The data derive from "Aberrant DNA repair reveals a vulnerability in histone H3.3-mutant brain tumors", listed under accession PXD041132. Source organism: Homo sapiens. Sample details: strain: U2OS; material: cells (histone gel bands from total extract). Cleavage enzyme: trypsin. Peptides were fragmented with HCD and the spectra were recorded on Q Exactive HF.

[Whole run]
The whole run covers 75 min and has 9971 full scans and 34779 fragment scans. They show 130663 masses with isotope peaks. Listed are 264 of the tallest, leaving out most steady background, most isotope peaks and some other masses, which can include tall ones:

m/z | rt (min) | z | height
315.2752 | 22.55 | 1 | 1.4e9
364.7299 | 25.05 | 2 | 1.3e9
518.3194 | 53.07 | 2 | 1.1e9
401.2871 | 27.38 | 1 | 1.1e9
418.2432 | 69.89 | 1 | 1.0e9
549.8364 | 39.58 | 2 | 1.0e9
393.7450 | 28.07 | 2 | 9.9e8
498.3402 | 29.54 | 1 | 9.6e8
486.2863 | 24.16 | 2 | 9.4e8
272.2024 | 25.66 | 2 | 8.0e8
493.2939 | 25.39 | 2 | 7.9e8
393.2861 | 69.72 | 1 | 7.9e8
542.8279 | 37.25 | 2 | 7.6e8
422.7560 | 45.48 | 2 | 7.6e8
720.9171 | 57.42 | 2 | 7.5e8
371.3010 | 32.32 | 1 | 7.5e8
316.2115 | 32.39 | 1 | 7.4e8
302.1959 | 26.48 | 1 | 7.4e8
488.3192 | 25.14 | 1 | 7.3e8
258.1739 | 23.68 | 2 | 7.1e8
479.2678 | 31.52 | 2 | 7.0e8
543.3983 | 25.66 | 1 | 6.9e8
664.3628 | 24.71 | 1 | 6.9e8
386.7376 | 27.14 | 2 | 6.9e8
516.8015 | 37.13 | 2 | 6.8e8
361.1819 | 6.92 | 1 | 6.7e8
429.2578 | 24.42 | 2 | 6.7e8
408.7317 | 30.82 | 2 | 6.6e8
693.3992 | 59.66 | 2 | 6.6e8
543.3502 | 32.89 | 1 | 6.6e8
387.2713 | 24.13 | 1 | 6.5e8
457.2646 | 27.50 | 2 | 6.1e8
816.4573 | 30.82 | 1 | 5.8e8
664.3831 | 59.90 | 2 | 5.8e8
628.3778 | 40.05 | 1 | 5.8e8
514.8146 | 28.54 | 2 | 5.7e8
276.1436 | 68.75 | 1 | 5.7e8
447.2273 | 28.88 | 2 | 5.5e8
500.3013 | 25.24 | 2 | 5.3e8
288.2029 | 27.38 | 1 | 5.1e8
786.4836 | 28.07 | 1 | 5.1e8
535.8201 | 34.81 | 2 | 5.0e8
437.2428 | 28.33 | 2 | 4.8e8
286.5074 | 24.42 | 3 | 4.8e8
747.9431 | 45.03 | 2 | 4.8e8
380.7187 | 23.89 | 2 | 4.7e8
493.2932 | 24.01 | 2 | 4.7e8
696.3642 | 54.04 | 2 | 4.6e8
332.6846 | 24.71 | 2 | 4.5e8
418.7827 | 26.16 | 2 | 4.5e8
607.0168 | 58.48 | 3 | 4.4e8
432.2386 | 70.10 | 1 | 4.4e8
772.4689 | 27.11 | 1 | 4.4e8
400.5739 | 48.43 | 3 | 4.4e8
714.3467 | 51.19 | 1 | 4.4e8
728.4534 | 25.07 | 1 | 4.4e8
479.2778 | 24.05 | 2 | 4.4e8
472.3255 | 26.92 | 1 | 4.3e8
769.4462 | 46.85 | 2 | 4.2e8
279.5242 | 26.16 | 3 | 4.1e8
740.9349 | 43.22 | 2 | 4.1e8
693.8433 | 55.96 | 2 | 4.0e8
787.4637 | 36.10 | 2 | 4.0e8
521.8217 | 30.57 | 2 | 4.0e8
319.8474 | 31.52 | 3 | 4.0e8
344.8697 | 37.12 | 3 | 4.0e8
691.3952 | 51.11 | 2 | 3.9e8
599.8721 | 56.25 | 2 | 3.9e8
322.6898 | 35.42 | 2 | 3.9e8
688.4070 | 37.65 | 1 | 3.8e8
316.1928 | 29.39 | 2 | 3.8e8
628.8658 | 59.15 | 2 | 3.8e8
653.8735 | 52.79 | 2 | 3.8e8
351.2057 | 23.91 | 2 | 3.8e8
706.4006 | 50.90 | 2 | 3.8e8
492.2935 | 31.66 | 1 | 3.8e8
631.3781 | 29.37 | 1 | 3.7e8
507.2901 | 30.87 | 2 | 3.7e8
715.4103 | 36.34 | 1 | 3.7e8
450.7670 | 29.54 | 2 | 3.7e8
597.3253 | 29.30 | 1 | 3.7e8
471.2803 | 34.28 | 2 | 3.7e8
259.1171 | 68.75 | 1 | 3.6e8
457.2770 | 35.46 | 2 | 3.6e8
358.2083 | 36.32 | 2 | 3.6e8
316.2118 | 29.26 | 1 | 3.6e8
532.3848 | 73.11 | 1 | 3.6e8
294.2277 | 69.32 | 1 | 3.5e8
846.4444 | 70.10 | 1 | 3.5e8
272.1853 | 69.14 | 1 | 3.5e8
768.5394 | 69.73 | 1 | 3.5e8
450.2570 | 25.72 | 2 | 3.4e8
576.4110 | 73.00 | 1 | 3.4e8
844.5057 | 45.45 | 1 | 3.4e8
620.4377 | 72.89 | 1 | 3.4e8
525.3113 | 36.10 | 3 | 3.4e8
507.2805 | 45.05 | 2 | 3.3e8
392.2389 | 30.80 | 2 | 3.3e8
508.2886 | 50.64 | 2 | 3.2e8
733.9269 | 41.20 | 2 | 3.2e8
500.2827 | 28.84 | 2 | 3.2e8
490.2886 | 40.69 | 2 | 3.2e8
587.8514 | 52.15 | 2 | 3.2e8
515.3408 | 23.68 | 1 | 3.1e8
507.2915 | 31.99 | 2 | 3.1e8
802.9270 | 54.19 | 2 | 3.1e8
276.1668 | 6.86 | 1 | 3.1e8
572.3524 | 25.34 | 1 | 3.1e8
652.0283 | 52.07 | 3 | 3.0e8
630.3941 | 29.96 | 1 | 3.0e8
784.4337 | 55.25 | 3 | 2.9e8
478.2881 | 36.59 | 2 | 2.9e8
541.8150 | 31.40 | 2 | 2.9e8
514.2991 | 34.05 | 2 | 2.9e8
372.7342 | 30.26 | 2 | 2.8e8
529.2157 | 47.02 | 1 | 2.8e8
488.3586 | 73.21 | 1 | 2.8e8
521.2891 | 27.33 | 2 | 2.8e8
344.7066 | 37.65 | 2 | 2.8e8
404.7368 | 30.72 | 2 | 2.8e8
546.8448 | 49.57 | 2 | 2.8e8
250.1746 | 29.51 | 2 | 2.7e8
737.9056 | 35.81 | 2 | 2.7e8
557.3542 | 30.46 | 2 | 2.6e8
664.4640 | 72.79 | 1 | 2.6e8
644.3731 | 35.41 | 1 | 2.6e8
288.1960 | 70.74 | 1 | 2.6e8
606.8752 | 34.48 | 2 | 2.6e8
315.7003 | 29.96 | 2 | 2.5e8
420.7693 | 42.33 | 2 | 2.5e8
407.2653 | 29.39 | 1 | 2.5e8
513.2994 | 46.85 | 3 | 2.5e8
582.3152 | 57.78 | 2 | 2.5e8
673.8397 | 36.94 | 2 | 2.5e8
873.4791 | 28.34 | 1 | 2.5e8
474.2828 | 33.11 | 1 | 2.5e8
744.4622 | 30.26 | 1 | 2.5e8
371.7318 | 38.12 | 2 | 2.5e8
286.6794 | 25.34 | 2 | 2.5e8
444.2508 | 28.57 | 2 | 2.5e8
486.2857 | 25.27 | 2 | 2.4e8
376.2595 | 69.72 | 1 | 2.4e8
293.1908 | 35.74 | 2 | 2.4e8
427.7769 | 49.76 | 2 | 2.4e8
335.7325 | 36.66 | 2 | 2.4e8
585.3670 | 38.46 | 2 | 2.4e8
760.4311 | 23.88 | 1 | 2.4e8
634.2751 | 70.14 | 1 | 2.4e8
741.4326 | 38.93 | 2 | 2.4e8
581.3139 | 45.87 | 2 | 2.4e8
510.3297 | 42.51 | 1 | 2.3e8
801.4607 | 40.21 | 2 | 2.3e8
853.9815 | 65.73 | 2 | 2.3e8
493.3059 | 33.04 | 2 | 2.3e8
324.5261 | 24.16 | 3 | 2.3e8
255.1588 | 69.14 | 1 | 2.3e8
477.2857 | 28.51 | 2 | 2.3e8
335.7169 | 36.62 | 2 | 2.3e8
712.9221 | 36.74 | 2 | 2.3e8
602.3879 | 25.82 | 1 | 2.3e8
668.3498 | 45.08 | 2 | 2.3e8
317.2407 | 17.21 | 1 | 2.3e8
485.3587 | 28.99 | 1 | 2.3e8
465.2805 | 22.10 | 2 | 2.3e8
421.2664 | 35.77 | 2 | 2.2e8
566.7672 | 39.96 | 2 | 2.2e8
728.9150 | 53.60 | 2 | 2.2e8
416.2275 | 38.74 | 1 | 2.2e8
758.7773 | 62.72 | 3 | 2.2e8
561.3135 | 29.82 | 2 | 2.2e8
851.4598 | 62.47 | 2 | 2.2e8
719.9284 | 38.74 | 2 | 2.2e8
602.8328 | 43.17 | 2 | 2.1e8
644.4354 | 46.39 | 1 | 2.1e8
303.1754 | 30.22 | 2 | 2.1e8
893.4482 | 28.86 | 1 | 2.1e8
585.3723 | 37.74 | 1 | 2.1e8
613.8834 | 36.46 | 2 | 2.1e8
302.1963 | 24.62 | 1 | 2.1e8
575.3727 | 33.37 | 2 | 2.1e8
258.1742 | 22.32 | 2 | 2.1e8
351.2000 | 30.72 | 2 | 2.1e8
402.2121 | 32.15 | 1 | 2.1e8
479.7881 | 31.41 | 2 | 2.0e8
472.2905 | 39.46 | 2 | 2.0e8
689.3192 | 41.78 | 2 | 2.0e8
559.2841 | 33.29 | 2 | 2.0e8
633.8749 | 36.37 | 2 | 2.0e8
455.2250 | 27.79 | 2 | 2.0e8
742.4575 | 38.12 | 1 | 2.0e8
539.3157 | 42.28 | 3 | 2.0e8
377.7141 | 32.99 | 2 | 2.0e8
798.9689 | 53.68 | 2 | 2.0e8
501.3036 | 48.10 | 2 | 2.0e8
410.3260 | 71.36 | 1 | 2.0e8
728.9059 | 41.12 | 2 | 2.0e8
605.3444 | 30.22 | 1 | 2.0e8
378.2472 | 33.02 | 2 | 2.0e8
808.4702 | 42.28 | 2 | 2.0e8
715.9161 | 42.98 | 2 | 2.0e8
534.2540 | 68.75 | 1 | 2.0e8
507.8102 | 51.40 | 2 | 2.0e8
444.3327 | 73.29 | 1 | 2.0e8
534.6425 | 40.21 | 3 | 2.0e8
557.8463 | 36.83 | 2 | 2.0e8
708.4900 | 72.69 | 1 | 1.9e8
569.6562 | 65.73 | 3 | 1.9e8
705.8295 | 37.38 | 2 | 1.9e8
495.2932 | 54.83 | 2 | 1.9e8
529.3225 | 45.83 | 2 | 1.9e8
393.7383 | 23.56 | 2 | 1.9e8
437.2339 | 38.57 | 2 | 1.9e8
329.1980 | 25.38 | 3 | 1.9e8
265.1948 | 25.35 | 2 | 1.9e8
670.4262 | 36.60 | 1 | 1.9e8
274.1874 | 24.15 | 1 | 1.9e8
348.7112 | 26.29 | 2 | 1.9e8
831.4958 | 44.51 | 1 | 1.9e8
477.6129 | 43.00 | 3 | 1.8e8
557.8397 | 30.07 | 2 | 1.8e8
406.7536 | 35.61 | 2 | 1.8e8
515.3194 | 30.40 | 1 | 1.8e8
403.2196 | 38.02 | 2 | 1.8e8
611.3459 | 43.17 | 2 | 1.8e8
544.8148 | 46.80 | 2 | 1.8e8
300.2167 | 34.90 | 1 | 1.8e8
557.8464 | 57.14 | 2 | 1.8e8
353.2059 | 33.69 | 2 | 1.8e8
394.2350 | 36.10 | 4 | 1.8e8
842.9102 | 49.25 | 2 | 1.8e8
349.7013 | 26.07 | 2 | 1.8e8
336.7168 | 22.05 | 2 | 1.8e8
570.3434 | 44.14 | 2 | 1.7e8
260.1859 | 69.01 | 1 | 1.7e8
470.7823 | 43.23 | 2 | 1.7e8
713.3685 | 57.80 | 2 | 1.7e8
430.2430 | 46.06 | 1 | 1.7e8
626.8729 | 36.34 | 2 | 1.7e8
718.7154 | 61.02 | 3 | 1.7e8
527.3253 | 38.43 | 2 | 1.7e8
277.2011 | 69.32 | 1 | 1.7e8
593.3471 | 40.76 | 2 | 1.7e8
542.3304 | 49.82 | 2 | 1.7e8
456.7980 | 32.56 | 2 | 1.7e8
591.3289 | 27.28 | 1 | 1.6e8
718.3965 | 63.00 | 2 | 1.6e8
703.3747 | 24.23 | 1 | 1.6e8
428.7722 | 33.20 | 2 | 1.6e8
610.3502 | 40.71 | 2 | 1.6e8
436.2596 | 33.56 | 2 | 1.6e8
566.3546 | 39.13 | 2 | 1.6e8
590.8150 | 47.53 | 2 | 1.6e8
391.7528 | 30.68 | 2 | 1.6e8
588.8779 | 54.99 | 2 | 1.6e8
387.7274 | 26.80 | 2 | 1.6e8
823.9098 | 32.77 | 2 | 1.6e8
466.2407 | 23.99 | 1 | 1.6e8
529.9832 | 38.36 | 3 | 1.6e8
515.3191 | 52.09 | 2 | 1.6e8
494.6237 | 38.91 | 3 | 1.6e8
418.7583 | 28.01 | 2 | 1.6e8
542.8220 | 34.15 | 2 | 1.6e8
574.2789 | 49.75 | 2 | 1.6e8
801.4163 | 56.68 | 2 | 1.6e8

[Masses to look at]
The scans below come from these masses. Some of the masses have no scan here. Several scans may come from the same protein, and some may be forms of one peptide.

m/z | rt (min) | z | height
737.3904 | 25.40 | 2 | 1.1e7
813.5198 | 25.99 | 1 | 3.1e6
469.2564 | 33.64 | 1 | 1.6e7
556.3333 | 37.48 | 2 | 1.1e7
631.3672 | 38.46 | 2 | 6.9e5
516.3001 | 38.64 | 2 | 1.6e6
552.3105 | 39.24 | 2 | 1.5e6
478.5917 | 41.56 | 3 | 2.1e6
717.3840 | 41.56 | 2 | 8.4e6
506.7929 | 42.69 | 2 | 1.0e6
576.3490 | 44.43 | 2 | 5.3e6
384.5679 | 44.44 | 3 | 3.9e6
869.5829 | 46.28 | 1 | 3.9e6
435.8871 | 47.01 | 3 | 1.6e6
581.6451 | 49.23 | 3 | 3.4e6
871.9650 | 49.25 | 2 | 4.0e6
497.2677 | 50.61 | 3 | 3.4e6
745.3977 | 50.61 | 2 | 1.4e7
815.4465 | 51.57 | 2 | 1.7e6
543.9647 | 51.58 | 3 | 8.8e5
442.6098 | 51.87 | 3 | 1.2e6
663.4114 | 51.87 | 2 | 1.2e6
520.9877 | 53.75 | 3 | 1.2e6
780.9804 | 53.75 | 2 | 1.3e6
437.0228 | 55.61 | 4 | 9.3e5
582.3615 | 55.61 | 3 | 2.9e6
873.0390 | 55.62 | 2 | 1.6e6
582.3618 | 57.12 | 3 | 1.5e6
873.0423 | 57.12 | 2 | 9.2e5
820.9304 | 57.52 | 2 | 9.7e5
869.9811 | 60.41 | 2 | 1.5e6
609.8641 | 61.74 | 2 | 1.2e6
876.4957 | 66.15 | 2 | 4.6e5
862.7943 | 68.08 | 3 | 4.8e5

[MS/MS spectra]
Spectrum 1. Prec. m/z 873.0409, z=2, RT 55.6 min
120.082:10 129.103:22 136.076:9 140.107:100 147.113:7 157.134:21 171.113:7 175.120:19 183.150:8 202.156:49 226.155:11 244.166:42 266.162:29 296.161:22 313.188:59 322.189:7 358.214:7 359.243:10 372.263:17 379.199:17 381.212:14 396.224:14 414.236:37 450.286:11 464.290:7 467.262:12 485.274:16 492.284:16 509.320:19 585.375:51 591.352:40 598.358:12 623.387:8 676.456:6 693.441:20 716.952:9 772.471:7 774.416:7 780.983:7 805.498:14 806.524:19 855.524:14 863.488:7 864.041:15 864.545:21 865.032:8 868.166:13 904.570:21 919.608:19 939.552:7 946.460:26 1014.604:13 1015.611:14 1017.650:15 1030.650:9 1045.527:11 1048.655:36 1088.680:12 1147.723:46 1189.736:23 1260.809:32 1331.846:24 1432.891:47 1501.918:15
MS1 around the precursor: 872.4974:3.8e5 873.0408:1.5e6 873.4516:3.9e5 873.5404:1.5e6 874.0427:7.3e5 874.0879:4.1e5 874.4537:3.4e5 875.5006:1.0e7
Best hit: K(prop)QTALVELLK(prop)HKPK (confidence 90%)
From: Albumin (ALB, P02769, Bos taurus), a common contaminant
What each peak is:
y1-H2O 129.103
y1 147.113
a1 157.134
y2-H2O 226.155
y2 244.166
internal HK 266.162
b2-NH3 296.161
b2 313.188
internal K(prop)H 322.189
y3 372.263
b3-H2O 396.224
b3 414.236
internal K(prop)HK 450.286
b4-H2O 467.262
b4 485.274
y4 509.320
b5 598.358
y5 693.441
y12²⁺ 716.952
y13-NH3²⁺ 772.471
y13²⁺ 780.983
y6 806.524
precursor-H2O²⁺ 864.041
precursor-H2O²⁺ M+1 864.545
y7 919.608
b8 939.552
y8-H2O 1030.650
y8 1048.655
y9 1147.723
y10 1260.809
y11 1331.846
y12 1432.891
b12 1501.918

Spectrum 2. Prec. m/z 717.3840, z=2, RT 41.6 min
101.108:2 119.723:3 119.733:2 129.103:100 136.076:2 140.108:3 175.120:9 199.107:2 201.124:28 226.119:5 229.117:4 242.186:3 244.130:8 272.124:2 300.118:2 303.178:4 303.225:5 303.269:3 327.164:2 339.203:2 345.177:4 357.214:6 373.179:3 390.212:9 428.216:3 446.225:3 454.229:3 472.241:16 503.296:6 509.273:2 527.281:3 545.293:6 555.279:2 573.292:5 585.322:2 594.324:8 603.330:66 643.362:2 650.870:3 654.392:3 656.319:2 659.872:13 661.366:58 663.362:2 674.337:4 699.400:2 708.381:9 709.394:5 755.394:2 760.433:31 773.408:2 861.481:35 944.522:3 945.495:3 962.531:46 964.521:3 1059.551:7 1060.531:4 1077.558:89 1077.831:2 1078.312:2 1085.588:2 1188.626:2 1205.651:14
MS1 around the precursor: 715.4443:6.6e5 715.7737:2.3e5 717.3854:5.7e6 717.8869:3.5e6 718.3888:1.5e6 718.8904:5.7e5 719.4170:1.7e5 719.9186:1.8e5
Best hit: DIKDTTVGTLSQR (confidence 99%)
From: 26S proteasome non-ATPase regulatory subunit 7 (PSMD7, P51665)
What each peak is:
K immonium 101.108
y1 175.120
a2 201.124
b2 229.117
internal IK 242.186
internal KD 244.130
y2 303.178
internal KDT-H2O 327.164
b3-H2O 339.203
internal KDT 345.177
b3 357.214
y3 390.212
internal KDTT 446.225
b4-H2O 454.229
b4 472.241
y4 503.296
a5 545.293
b5-H2O 555.279
b5 573.292
y11-H2O²⁺ 594.324
y11²⁺ 603.330
y12-H2O²⁺ 650.870
y12²⁺ 659.872
y6 661.366
b6 674.337
precursor-H2O²⁺ 708.381
b7-H2O 755.394
y7 760.433
b7 773.408
y8 861.481
y9-H2O 944.522
y9-NH3 945.495
y9 962.531
y10-H2O 1059.551
y10-NH3 1060.531
y10 1077.558
y11-NH3 1188.626
y11 1205.651

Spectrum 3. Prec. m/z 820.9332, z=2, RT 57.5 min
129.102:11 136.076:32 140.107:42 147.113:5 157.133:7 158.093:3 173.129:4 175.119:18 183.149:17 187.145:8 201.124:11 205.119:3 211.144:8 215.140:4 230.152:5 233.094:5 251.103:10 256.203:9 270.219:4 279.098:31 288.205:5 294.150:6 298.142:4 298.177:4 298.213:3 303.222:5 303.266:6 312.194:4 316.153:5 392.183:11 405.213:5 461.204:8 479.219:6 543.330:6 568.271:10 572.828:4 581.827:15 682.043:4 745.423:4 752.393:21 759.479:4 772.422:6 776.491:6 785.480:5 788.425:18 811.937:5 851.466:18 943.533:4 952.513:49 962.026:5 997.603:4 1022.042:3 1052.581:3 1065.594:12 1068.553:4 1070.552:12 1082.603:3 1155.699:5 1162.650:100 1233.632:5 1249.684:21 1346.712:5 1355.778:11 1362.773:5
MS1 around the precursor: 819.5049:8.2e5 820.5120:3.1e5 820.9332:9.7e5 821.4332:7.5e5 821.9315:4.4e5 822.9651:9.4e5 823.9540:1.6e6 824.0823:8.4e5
Best hit: YDLSPITVK(prop)YTER (confidence 90%)
From: Endoplasmic reticulum-Golgi intermediate compartment protein 1 (ERGIC1, Q969X5)
What each peak is:
Y immonium 136.076
y1-NH3 158.093
internal LS-CO 173.129
y1 175.119
internal PI-CO 183.149
internal IT-CO 187.145
internal LS 201.124
internal PI 211.144
internal IT 215.140
a2 251.103
b2 279.098
internal DLS-H2O 298.142
internal LSP 298.177
internal PIT 312.194
internal DLS 316.153
b3 392.183
y3 405.213
b4-H2O 461.204
b4 479.219
y4 568.271
y9-H2O²⁺ 572.828
y9²⁺ 581.827
y5 752.393
precursor-H2O²⁺ 811.937
y6 851.466
y7 952.513
y8 1065.594
y9 1162.650
y10 1249.684
y11 1362.773

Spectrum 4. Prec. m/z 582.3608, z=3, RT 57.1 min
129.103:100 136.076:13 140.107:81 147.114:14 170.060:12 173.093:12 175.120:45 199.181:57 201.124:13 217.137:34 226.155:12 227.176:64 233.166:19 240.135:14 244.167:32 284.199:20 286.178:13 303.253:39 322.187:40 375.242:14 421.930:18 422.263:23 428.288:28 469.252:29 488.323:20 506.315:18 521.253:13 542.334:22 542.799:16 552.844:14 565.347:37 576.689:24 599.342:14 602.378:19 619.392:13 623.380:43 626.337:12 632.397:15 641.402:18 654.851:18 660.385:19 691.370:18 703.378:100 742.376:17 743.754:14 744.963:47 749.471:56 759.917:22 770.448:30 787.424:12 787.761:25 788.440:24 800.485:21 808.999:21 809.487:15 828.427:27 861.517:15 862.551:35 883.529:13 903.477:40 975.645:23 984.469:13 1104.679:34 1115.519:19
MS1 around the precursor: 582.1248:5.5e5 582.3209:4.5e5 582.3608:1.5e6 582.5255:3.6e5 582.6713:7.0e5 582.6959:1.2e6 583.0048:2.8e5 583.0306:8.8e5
Best hit: KQTALVELLK(prop)HK(prop)PK (confidence 90%)
From: Albumin (ALB, P02769, Bos taurus), a common contaminant
What each peak is:
y1-H2O 129.103
y1 147.114
y2-H2O 226.155
b2-NH3 240.135
y2 244.167
internal ALV 284.199
internal TAL 286.178
y5²⁺ 375.242
y3 428.288
y7²⁺ 488.323
b5 542.334
y8²⁺ 552.844
y4 565.347
precursor-NH3³⁺ 576.689
y9²⁺ 602.378
internal LK(prop)HK(prop) 619.392
b6 641.402
y12²⁺ 744.963
y5 749.471
b7 770.448
y13-NH3²⁺ 800.485
y13²⁺ 808.999
y6 862.551
b8 883.529
y7 975.645
y8 1104.679

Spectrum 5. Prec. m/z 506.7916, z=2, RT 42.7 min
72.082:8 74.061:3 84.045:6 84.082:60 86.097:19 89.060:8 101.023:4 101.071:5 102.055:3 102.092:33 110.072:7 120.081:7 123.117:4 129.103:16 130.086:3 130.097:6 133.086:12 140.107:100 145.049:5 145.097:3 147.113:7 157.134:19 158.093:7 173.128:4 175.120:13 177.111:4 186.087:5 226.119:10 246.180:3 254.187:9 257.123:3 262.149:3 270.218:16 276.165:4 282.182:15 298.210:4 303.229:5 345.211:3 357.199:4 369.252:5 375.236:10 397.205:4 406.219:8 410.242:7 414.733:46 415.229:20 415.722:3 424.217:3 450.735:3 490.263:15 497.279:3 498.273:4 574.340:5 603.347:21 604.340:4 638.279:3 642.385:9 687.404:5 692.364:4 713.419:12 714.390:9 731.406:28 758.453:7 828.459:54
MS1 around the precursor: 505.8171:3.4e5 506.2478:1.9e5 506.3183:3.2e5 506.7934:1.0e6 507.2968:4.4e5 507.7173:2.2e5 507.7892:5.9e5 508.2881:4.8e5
Best hit: K(prop)PQLDVTR (confidence 85%)
From: Ribosome biogenesis regulatory protein homolog (RRS1, Q15050)
What each peak is:
V immonium 72.082
T immonium 74.061
Q-NH3 immonium 84.045
L/I immonium 86.097
Q immonium 101.071
a1 157.134
y1-NH3 158.093
y1 175.120
internal PQ 226.119
a2 254.187
y2 276.165
b2 282.182
y6-H2O²⁺ 357.199
y3 375.236
y7-NH3²⁺ 406.219
b3 410.242
y7²⁺ 414.733
y4 490.263
y5 603.347
y6 731.406
y7 828.459

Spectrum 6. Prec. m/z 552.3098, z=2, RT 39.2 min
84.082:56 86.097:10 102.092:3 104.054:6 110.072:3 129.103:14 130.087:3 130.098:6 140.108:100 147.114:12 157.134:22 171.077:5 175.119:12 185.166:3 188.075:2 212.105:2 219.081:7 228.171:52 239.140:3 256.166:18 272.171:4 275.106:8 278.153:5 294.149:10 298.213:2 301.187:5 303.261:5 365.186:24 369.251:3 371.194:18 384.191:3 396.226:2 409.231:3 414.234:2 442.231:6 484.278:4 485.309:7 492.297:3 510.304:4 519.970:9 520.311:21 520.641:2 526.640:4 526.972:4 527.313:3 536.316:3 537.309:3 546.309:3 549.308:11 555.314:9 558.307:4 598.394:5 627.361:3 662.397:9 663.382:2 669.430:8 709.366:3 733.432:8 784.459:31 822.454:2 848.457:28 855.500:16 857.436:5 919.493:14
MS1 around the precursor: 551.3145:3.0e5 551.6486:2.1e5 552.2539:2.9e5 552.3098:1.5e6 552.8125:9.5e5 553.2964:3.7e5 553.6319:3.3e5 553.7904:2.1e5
Best hit: K(prop)ADALK(prop)AM(ox)K (confidence 85%)
From: THO complex subunit 4 (ALYREF, Q86V81)
What each peak is:
K-NH3 immonium 84.082
L/I immonium 86.097
M immonium 104.054
y1-H2O 129.103
y1-NH3 130.087
y1 147.114
a1 157.134
a2 228.171
b2-NH3 239.140
b2 256.166
y2 294.149
y3-CH4SO 301.187
y3 365.186
internal ALK(prop) 369.251
b3 371.194
a4 414.234
b4 442.231
internal DALK(prop) 484.278
y4-CH4SO 485.309
precursor-CH4SO²⁺ 520.311
b5-H2O 537.309
y4 549.308
b5 555.314
y5-CH4SO 598.394
y5 662.397
y6-CH4SO 669.430
y6 733.432
y7-CH4SO 784.459
y7 848.457
y8-CH4SO 855.500
y8 919.493

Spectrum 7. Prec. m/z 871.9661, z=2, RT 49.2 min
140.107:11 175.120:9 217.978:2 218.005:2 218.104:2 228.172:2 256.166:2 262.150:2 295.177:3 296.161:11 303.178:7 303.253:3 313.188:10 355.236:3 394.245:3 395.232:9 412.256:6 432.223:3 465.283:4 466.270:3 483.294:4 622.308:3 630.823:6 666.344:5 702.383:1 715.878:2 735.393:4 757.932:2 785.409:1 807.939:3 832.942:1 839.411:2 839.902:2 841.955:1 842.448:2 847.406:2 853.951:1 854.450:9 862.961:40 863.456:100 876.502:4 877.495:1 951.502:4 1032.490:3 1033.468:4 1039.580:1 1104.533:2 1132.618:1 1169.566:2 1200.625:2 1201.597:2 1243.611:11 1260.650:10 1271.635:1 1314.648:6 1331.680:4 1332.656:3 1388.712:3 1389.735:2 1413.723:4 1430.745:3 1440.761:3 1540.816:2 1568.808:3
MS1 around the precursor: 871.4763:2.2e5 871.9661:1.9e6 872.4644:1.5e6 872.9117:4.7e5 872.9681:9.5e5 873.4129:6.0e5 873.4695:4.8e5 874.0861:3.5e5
Best hit: QK(prop)VAPLGEEFREGAR (confidence 90%)
From: Apolipoprotein A-I (APOA1, P15497, Bos taurus), a common contaminant
What each peak is:
y1 175.120
b2-H2O 295.177
b2-NH3 296.161
y3 303.178
b2 313.188
internal K(prop)VA 355.236
b3-H2O 394.245
b3-NH3 395.232
b3 412.256
y4 432.223
b4-H2O 465.283
b4-NH3 466.270
b4 483.294
y11-NH3²⁺ 622.308
y11²⁺ 630.823
y12²⁺ 666.344
y13²⁺ 715.878
y6 735.393
y14²⁺ 807.939
y7-NH3 847.406
precursor-H2O²⁺ 862.961
precursor-NH3²⁺ 863.456
y9-H2O 1032.490
y9-NH3 1033.468
y11-NH3 1243.611
y11 1260.650
y12-NH3 1314.648
y12 1331.680
y13-NH3 1413.723
y13 1430.745
b12 1440.761
a14 1540.816
b14 1568.808

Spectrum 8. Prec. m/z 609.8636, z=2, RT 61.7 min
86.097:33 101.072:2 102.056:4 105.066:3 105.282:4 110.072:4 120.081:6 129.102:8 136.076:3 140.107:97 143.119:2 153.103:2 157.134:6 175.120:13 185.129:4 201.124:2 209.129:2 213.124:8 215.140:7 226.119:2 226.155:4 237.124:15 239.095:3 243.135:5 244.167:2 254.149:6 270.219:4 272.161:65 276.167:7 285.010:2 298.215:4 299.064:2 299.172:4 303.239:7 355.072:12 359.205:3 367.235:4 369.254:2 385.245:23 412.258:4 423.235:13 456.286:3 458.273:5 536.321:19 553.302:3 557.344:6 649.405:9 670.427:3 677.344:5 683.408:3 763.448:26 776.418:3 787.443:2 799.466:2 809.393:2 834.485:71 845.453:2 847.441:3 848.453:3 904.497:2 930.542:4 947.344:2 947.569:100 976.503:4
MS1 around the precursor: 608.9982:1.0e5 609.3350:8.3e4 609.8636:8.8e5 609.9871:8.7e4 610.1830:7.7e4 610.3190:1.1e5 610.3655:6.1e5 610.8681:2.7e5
Best hit: SK(prop)LANILFTR (confidence 90%)
From: Retinol dehydrogenase 14 (RDH14, Q9HBH5)
What each peak is:
L/I immonium 86.097
F immonium 120.081
internal LA-CO 157.134
y1 175.120
internal LA 185.129
a2 244.167
b2-H2O 254.149
internal K(prop)L-CO 270.219
b2 272.161
y2 276.167
internal K(prop)L 298.215
internal LAN 299.172
b3-H2O 367.235
b3 385.245
internal LANI 412.258
y3 423.235
b4 456.286
y4 536.321
b5-NH3 553.302
y9-H2O²⁺ 557.344
y5 649.405
b6 683.408
y6 763.448
y7 834.485
y8-NH3 930.542
y8 947.569

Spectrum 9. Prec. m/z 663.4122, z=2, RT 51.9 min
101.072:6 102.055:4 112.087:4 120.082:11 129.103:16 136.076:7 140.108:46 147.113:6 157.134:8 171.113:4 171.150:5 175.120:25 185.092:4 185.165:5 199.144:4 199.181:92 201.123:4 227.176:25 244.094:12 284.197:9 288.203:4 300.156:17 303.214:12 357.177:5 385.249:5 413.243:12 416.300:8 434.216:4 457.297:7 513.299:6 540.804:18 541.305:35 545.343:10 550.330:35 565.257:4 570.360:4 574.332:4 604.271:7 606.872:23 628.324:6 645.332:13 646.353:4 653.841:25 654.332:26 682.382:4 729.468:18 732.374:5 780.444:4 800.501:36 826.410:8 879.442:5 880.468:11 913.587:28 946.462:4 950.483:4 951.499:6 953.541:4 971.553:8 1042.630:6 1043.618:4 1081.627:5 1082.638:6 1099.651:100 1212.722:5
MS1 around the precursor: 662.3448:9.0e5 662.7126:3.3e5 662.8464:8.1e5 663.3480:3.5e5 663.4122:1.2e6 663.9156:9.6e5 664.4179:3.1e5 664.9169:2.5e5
Best hit: LIGELAK(prop)EIRK (confidence 90%)
From: Protein S100-A13 (S100A13, Q99584)
What each peak is:
E immonium 102.055
R-NH3 immonium 112.087
y1-H2O 129.103
y1 147.113
internal IG 171.113
a2 199.181
b2 227.176
b3 284.197
internal IGE 300.156
y2 303.214
a4 385.249
b4 413.243
y3 416.300
y7²⁺ 457.297
y4 545.343
y9²⁺ 550.330
y10²⁺ 606.872
y5 729.468
y6 800.501
y7 913.587
y8 1042.630
y9 1099.651

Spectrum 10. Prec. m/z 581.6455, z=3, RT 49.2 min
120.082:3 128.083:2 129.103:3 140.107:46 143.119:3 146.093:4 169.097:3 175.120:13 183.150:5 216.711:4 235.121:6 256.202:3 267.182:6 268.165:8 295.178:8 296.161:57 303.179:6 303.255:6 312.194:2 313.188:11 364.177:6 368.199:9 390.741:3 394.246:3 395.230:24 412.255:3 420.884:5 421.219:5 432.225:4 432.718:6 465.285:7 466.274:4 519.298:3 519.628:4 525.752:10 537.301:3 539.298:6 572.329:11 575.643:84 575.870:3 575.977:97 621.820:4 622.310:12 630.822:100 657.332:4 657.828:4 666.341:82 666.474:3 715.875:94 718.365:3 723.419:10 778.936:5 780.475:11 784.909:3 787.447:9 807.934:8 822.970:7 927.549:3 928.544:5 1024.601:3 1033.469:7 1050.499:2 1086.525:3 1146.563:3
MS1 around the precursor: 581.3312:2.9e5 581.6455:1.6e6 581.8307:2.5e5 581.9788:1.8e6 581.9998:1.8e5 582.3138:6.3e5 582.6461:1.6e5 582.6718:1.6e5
Same neutral mass as scan 7, at another charge and at about the same time. Recurring here: that scan's b3, y1, y3, y4, y11²⁺, y12²⁺, y13²⁺ and y14²⁺.
Best hit: QK(prop)VAPLGEEFREGAR (confidence 90%)
From: Apolipoprotein A-I (APOA1, P15497, Bos taurus), a common contaminant
What each peak is:
F immonium 120.082
internal AP 169.097
y1 175.120
internal VAP 268.165
b2-H2O 295.178
b2-NH3 296.161
y3 303.179
b2 313.188
y6²⁺ 368.199
b3-H2O 394.246
b3-NH3 395.230
b3 412.255
y4 432.225
y7²⁺ 432.718
b4-H2O 465.285
y9²⁺ 525.752
precursor-H2O³⁺ 575.643
precursor-NH3³⁺ 575.977
y11-H2O²⁺ 621.820
y11-NH3²⁺ 622.310
y11²⁺ 630.822
y12-H2O²⁺ 657.332
y12-NH3²⁺ 657.828
y12²⁺ 666.341
y13²⁺ 715.875
y6-NH3 718.365
b14²⁺ 784.909
y14²⁺ 807.934
y9-NH3 1033.469
y9 1050.499
y10-NH3 1146.563

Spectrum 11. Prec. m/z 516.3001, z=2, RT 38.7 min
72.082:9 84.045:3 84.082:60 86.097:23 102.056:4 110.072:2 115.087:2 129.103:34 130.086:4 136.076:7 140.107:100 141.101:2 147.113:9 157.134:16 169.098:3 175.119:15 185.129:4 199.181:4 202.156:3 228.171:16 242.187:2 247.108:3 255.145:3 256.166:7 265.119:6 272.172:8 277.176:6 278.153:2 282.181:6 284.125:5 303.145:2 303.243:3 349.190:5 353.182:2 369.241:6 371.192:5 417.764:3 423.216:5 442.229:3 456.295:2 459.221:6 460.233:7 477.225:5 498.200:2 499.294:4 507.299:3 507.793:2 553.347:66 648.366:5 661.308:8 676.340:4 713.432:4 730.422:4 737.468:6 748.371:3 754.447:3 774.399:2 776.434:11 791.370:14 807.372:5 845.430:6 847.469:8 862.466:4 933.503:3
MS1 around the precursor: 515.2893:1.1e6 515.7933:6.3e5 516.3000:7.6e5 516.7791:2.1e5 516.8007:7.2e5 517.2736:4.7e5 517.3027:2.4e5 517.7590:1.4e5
Against scan 6, this peptide measures about 72.02 Da lighter. Recurring here: that scan's b2, b3, b4 and y1. Moved by the same mass: scan 6's y7 to 776.434, y8 to 847.469.
Best hit: K(prop)ADALKAMK (confidence 75%)
From: THO complex subunit 4 (ALYREF, Q86V81), if the peptide is right
What each peak is:
K-NH3 immonium 84.082
L/I immonium 86.097
y1-H2O 129.103
y1-NH3 130.086
y1 147.113
a1 157.134
a2 228.171
b2 256.166
y2 278.153
y3 349.190
b3-H2O 353.182
b3 371.192
b4 442.229
precursor-H2O²⁺ 507.299
b7 754.447
y7 776.434
y8 847.469

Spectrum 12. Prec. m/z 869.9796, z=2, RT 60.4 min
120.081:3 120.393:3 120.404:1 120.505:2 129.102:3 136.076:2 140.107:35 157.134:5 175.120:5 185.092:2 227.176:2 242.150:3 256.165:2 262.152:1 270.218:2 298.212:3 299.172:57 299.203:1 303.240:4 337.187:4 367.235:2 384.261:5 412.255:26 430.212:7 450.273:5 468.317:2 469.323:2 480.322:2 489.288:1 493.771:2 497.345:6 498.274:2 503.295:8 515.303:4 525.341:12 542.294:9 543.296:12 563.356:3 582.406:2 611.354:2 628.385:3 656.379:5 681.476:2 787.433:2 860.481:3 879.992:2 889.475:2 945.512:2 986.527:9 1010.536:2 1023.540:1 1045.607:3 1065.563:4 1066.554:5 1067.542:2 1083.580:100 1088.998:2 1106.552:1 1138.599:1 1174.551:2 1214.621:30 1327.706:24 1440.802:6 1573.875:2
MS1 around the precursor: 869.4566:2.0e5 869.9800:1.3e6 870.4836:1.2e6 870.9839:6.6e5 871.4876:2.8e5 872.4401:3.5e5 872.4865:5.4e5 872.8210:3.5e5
Best hit: GGK(prop)IIMPPSALDQLSR (confidence 90%)
From: Ubiquitin recognition factor in ER-associated degradation protein 1 (UFD1, Q92890)
What each peak is:
y1 175.120
internal PS 185.092
internal II 227.176
internal GK(prop) 242.150
y2 262.152
internal K(prop)I-CO 270.218
internal K(prop)I 298.212
b3 299.172
a4 384.261
b4 412.255
internal GK(prop)II 468.317
y9²⁺ 493.771
a5 497.345
y4 503.295
b5 525.341
y10²⁺ 542.294
a6 628.385
b6 656.379
y8 889.475
y9 986.527
y10-H2O 1065.563
y10-NH3 1066.554
y10 1083.580
y11 1214.621
y12 1327.706
y13 1440.802

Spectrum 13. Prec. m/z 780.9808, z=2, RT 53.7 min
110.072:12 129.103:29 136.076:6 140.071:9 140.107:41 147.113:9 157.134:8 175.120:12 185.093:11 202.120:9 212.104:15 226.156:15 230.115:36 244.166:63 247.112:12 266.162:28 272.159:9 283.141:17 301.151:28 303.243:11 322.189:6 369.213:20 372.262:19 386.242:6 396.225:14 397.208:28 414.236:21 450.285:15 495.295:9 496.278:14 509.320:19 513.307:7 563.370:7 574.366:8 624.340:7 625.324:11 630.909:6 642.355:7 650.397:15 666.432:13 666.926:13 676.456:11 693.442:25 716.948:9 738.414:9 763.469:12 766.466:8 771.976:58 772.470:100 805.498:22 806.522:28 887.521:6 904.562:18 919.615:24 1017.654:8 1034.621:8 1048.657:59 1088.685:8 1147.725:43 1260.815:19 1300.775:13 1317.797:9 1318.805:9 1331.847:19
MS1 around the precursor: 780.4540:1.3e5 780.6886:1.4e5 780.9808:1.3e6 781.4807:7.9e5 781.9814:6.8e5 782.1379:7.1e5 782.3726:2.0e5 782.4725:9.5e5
Compared with scan 4, the neutral mass is about 184.11 Da lighter. Recurring here: that scan's y1 and y2. Shifted by that mass, divided by the ion's charge: scan 4's y13²⁺ to 716.948 (y12²⁺ here).
Best hit: QTALVELLK(prop)HKPK (confidence 90%)
From: Albumin (ALB, P02769, Bos taurus), a common contaminant
What each peak is:
H immonium 110.072
y1-H2O 129.103
y1 147.113
a2 202.120
b2-H2O 212.104
y2-H2O 226.156
b2 230.115
y2 244.166
internal HK 266.162
b3-H2O 283.141
b3 301.151
internal K(prop)H 322.189
y3 372.262
a4 386.242
b4-H2O 396.225
b4-NH3 397.208
b4 414.236
internal K(prop)HK 450.285
b5-H2O 495.295
b5-NH3 496.278
y4 509.320
b5 513.307
internal LK(prop)HK 563.370
y9²⁺ 574.366
b6-H2O 624.340
b6-NH3 625.324
y10²⁺ 630.909
b6 642.355
b11-H2O²⁺ 650.397
y11²⁺ 666.432
y5 693.442
y12²⁺ 716.948
b7-NH3 738.414
precursor-H2O²⁺ 771.976
precursor-NH3²⁺ 772.470
y6 806.522
y7 919.615
b9-H2O 1034.621
y8 1048.657
y9 1147.725
y10 1260.815
b11-NH3 1300.775
b11 1317.797
b11 M+1 1318.805
y11 1331.847

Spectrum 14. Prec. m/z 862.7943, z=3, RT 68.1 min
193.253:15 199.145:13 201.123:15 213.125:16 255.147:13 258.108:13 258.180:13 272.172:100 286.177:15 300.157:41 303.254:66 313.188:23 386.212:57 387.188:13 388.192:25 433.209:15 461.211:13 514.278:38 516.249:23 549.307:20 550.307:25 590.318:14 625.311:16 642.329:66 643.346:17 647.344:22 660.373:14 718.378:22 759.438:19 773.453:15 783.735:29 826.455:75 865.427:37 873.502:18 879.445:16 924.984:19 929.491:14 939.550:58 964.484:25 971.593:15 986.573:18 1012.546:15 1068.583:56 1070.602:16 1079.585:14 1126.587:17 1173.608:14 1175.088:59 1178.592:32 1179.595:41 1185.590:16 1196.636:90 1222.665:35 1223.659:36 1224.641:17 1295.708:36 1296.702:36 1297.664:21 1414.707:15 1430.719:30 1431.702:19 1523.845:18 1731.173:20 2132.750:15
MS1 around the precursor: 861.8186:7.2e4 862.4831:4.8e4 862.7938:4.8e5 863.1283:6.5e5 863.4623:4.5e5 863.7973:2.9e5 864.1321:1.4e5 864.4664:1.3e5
Best hit: DK(prop)SFLAM(ox)VVDIVQELK(prop)QQNPR (confidence 90%)
From: Pyridoxal kinase (PDXK, O00764)
What each peak is:
internal VV 199.145
y2-NH3 255.147
internal QE 258.108
y2 272.172
b2 300.157
internal K(prop)Q 313.188
y3 386.212
b3 387.188
b7²⁺ 433.209
internal M(ox)VVD 461.211
y4 514.278
b4-H2O 516.249
y9-NH3²⁺ 590.318
y5-NH3 625.311
y5 642.329
b5 647.344
b6 718.378
y6 826.455
b7 865.427
y7 939.550
b8 964.484
y8 1068.583
b10 1178.592
y9-NH3 1179.595
y9 1196.636
y10 1295.708
y10 M+1 1296.702
y12 1523.845

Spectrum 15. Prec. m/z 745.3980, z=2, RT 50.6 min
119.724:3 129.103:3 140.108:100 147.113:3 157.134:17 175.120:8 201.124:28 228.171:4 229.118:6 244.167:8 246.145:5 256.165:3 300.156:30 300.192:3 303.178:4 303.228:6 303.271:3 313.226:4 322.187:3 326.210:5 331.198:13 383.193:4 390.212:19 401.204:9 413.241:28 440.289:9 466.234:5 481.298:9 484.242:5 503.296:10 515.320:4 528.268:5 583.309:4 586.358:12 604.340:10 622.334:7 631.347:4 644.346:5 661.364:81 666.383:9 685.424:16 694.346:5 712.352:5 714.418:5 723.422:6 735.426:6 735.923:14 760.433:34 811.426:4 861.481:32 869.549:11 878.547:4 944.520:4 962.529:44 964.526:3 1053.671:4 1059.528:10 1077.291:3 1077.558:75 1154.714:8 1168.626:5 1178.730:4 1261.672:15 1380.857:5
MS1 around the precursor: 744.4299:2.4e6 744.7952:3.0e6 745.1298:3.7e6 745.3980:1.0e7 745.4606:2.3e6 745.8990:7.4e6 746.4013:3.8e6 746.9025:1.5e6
Compared with scan 2, this peptide measures about 56.03 Da heavier. Shared peaks include scan 2's y2, y3, y4, y6, y7, y8, y9 and y10. Moved by the same mass, divided by the ion's charge: scan 2's b3 to 413.241, b4 to 528.268, y11 to 1261.672, y11²⁺ to 631.347.
Best hit: DIK(prop)DTTVGTLSQR (confidence 90%)
From: 26S proteasome non-ATPase regulatory subunit 7 (PSMD7, P51665)
What each peak is:
y1 175.120
a2 201.124
b2 229.118
internal K(prop)D 300.156
y2 303.178
internal K(prop)DT-H2O 383.193
y3 390.212
internal K(prop)DT 401.204
b3 413.241
y4 503.296
b4 528.268
y5 604.340
y11-H2O²⁺ 622.334
y11²⁺ 631.347
y6 661.364
b6-H2O 712.352
y7 760.433
b7-H2O 811.426
y8 861.481
y9-H2O 944.520
y9 962.529
y10 1077.558
y11 1261.672

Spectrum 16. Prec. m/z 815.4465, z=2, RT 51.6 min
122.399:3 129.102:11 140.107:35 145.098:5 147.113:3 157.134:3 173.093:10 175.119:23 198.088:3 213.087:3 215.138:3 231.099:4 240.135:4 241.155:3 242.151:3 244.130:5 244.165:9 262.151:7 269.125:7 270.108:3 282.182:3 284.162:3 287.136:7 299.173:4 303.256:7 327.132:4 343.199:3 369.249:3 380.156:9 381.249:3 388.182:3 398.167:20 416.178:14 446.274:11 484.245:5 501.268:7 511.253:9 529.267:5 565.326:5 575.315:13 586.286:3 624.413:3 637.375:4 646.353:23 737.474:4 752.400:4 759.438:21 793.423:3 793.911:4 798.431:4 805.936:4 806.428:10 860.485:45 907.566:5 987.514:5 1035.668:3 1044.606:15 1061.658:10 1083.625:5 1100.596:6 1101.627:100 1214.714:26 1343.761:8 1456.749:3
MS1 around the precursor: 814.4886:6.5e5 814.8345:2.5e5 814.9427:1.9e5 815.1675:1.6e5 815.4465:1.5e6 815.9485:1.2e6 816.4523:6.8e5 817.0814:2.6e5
Best hit: AGGTEIGK(prop)TLAEK(prop)SR (confidence 90%)
From: Zinc finger Ran-binding domain-containing protein 2 (ZRANB2, O95218)
What each peak is:
y1 175.119
internal TE-H2O 213.087
internal TL 215.138
internal TE 231.099
internal GK(prop) 242.151
y2 262.151
b4-H2O 269.125
b4 287.136
internal GK(prop)T 343.199
a5 388.182
b5-H2O 398.167
b5 416.178
y3 446.274
a6 501.268
b6-H2O 511.253
b6 529.267
y4 575.315
b7 586.286
y5 646.353
b8-H2O 752.400
y6 759.438
y7 860.485
y8 1044.606
y9-H2O 1083.625
y9 1101.627
y10 1214.714
y11 1343.761

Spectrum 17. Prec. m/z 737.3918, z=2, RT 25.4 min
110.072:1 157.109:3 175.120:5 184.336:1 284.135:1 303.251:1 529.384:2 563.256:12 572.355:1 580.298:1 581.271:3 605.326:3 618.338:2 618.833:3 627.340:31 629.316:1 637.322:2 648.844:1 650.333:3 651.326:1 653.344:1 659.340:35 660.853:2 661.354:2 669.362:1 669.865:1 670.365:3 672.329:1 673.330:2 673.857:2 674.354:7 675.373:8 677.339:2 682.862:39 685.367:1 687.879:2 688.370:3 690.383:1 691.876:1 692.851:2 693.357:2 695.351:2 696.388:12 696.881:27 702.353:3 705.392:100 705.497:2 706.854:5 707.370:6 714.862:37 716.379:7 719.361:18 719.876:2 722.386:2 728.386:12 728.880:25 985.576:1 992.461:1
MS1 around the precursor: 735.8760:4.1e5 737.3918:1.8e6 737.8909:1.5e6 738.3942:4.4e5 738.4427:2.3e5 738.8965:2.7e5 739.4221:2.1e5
Best hit: unknown

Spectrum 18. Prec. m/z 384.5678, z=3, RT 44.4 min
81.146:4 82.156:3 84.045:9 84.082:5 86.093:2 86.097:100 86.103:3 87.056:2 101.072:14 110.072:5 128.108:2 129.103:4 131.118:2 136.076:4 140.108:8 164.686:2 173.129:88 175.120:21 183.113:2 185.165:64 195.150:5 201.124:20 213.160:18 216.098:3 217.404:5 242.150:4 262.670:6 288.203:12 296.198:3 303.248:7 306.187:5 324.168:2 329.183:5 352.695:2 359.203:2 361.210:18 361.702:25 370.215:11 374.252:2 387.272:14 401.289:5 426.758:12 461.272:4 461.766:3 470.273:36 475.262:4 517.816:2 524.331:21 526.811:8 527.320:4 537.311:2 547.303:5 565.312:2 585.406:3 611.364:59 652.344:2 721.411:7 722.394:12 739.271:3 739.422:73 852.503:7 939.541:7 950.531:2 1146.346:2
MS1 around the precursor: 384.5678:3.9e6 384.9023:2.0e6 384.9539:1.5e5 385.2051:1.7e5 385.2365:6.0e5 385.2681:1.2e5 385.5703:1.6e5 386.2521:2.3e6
Best hit: VLSIQSHVIR (confidence 99%)
From: Pyridoxal kinase (PDXK, O00764)
What each peak is:
Q-NH3 immonium 84.045
L/I immonium 86.097
Q immonium 101.072
H immonium 110.072
internal LS-CO 173.129
y1 175.120
internal LS-H2O 183.113
a2 185.165
b2-H2O 195.150
internal LS 201.124
b2 213.160
internal QS 216.098
internal IQ 242.150
y4²⁺ 262.670
y2 288.203
y5²⁺ 306.187
internal SHV 324.168
internal SIQ 329.183
y6-H2O²⁺ 361.210
y6-NH3²⁺ 361.702
y6²⁺ 370.215
y3 387.272
y7²⁺ 426.758
y8-H2O²⁺ 461.272
y8²⁺ 470.273
y4 524.331
y9²⁺ 526.811
y5 611.364
y6-H2O 721.411
y6-NH3 722.394
y6 739.422
y7 852.503
y8 939.541

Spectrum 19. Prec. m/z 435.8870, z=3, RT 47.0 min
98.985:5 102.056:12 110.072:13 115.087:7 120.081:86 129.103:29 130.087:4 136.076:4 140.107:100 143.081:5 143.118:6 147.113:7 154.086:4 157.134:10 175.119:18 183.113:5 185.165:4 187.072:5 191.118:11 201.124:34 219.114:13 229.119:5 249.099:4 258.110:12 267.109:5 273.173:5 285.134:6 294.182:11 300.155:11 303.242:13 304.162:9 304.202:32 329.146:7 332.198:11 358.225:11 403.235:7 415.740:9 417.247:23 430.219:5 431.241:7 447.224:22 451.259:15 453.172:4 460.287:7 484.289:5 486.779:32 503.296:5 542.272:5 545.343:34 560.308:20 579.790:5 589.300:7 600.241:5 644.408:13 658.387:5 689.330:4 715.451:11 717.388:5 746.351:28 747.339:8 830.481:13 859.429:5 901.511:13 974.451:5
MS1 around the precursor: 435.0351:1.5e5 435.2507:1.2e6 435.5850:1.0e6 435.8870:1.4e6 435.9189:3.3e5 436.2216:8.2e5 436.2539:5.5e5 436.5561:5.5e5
Best hit: FK(prop)DLGEEHFK (confidence 90%)
From: Albumin (ALB, P02769, Bos taurus), a common contaminant
What each peak is:
E immonium 102.056
H immonium 110.072
F immonium 120.081
y1-H2O 129.103
y1-NH3 130.087
y1 147.113
y2 294.182
internal LGE 300.155
a2 304.202
b2 332.198
y7²⁺ 430.219
y3 431.241
b3 447.224
internal GEEH 453.172
y4-H2O 542.272
b4 560.308
y9²⁺ 579.790
y5 689.330
y6 746.351
y7 859.429
y8 974.451

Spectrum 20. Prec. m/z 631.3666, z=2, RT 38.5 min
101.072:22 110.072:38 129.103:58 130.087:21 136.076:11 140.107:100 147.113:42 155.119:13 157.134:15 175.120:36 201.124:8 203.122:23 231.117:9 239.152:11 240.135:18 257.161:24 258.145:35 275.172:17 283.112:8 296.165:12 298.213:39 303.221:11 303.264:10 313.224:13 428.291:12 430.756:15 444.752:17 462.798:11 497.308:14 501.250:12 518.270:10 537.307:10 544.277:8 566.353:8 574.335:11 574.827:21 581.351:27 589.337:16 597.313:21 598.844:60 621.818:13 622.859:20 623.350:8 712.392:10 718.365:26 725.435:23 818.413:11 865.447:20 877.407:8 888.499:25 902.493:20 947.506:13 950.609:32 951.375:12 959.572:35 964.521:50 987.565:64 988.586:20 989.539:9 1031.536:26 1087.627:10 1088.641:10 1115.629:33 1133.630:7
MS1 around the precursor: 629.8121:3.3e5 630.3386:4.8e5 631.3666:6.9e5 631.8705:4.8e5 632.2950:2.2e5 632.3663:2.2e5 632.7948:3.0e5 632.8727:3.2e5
Best hit: IK(prop)VGRDYVQK (confidence 90%)
From: Myosin-9 (MYH9, P35579) (or a close relative)
What each peak is:
Q immonium 101.072
y1-H2O 129.103
y1-NH3 130.087
Y immonium 136.076
y1 147.113
y2-H2O 257.161
y2-NH3 258.145
y2 275.172
b2 298.213
b7²⁺ 444.752
y4 537.307
y9²⁺ 574.827
precursor-NH3²⁺ 622.859
b6 725.435
y7 865.447
b7 888.499
y8-NH3 947.506
a8 959.572
y8 964.521
b8 987.565
a9 1087.627
b9 1115.629

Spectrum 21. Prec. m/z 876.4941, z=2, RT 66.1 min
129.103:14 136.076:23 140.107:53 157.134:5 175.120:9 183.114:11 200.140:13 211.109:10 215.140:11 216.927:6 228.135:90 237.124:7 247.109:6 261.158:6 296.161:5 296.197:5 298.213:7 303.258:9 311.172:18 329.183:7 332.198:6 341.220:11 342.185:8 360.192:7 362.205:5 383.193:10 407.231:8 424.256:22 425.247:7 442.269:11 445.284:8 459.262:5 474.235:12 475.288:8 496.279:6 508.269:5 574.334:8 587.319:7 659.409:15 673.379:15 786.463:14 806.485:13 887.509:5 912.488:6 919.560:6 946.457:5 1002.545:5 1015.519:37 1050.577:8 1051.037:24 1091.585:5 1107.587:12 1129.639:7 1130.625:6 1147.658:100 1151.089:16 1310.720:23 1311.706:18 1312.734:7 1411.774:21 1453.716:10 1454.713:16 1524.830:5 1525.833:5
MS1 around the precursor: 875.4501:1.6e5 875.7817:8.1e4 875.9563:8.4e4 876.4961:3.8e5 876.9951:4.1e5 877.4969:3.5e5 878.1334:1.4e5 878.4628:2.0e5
Best hit: LNITYPMLFK(prop)LTNK (confidence 90%)
From: Ubiquitin recognition factor in ER-associated degradation protein 1 (UFD1, Q92890)
What each peak is:
y1-H2O 129.103
Y immonium 136.076
a2 200.140
b2-NH3 211.109
internal IT 215.140
b2 228.135
y2 261.158
internal K(prop)L 298.213
internal NIT-H2O 311.172
internal NIT 329.183
internal FK(prop) 332.198
b3 341.220
internal PML 342.185
y3 362.205
b4-H2O 424.256
b4-NH3 425.247
b4 442.269
internal LFK(prop) 445.284
y4 475.288
y9²⁺ 574.334
b5-H2O 587.319
y5 659.409
internal PMLFK(prop) 673.379
internal PMLFK(prop)L 786.463
y6 806.485
y7 919.560
y9-H2O 1129.639
y9-NH3 1130.625
y9 1147.658
y10 1310.720
y11 1411.774
y12 1524.830
y12 M+1 1525.833

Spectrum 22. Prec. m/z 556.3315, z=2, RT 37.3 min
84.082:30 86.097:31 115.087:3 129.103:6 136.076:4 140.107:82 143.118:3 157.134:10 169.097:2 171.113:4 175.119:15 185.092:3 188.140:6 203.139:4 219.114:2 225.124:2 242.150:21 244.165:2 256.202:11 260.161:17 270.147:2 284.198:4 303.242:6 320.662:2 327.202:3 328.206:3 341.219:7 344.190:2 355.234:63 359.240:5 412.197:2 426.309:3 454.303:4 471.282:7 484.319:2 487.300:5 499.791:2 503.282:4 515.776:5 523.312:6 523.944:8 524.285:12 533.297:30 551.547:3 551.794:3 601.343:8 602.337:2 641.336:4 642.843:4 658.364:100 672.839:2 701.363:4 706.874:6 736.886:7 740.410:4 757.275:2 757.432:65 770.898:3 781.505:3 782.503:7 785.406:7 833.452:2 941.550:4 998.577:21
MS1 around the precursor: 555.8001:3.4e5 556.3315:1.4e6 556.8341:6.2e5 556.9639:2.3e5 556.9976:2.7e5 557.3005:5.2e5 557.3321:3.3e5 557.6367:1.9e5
Best hit: IGK(prop)VGNQK(prop)R (confidence 90%)
From: 26S proteasome non-ATPase regulatory subunit 7 (PSMD7, P51665)
What each peak is:
L/I immonium 86.097
a2 143.118
b2 171.113
y1 175.119
internal GK(prop) 242.150
internal K(prop)V-CO 256.202
internal K(prop)V 284.198
internal GK(prop)V 341.219
b3 355.234
y2 359.240
a4 426.309
b4 454.303
y7²⁺ 471.282
y3 487.300
y8²⁺ 499.791
y4 601.343
y5-NH3 641.336
y5 658.364
y6-NH3 740.410
y6 757.432
y7 941.550
y8 998.577

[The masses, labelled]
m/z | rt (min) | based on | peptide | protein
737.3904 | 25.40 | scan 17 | unknown | -
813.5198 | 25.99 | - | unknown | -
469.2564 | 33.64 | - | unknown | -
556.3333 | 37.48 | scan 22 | IGK(prop)VGNQK(prop)R | PSMD7
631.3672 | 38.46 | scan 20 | IK(prop)VGRDYVQK | MYH9 (or a close relative)
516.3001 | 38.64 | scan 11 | K(prop)ADALKAMK (uncertain) | ALYREF, if the peptide is right
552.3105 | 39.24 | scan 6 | K(prop)ADALK(prop)AM(ox)K | ALYREF
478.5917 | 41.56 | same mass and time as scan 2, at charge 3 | DIKDTTVGTLSQR | PSMD7
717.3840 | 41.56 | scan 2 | DIKDTTVGTLSQR | PSMD7
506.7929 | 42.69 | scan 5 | K(prop)PQLDVTR | RRS1
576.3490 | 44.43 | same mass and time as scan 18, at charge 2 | VLSIQSHVIR | PDXK
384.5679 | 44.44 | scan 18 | VLSIQSHVIR | PDXK
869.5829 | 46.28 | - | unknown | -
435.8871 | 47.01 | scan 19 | FK(prop)DLGEEHFK | ALB of Bos taurus, a contaminant
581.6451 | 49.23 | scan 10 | QK(prop)VAPLGEEFREGAR | APOA1 of Bos taurus, a contaminant
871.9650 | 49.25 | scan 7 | QK(prop)VAPLGEEFREGAR | APOA1 of Bos taurus, a contaminant
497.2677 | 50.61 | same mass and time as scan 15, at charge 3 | DIK(prop)DTTVGTLSQR | PSMD7
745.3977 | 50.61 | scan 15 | DIK(prop)DTTVGTLSQR | PSMD7
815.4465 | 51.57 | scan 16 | AGGTEIGK(prop)TLAEK(prop)SR | ZRANB2
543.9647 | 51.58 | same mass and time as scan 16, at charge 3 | AGGTEIGK(prop)TLAEK(prop)SR | ZRANB2
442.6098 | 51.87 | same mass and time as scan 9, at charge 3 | LIGELAK(prop)EIRK | S100A13
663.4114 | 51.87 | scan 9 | LIGELAK(prop)EIRK | S100A13
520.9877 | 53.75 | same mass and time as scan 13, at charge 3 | QTALVELLK(prop)HKPK | ALB of Bos taurus, a contaminant
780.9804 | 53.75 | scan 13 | QTALVELLK(prop)HKPK | ALB of Bos taurus, a contaminant
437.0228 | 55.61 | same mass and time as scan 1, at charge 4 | K(prop)QTALVELLK(prop)HKPK | ALB of Bos taurus, a contaminant
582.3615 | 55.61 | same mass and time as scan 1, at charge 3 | K(prop)QTALVELLK(prop)HKPK | ALB of Bos taurus, a contaminant
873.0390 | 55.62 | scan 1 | K(prop)QTALVELLK(prop)HKPK | ALB of Bos taurus, a contaminant
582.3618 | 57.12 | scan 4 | KQTALVELLK(prop)HK(prop)PK | ALB of Bos taurus, a contaminant
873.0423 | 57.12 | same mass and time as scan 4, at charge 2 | KQTALVELLK(prop)HK(prop)PK | ALB of Bos taurus, a contaminant
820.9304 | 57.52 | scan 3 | YDLSPITVK(prop)YTER | ERGIC1
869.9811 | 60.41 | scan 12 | GGK(prop)IIMPPSALDQLSR | UFD1
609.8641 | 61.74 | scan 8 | SK(prop)LANILFTR | RDH14
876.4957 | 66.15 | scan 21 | LNITYPMLFK(prop)LTNK | UFD1
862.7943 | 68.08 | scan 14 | DK(prop)SFLAM(ox)VVDIVQELK(prop)QQNPR | PDXK

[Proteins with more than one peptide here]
- Scans 1, 4, 13 and 19: 3 peptides of Albumin (ALB, P02769, Bos taurus), a common contaminant. These scans cover residues 35-44 and 548-561 of its 607 residues.
- Scans 2, 15 and 22: 2 peptides of 26S proteasome non-ATPase regulatory subunit 7 (PSMD7, P51665). These scans cover residues 26-34 and 178-190 of its 324 residues.
- Scans 12 and 21: 2 peptides of Ubiquitin recognition factor in ER-associated degradation protein 1 (UFD1, Q92890). These scans cover residues 43-72 of its 307 residues.
- Scans 14 and 18: 2 peptides of Pyridoxal kinase (PDXK, O00764). These scans cover residues 7-16 and 87-107 of its 312 residues.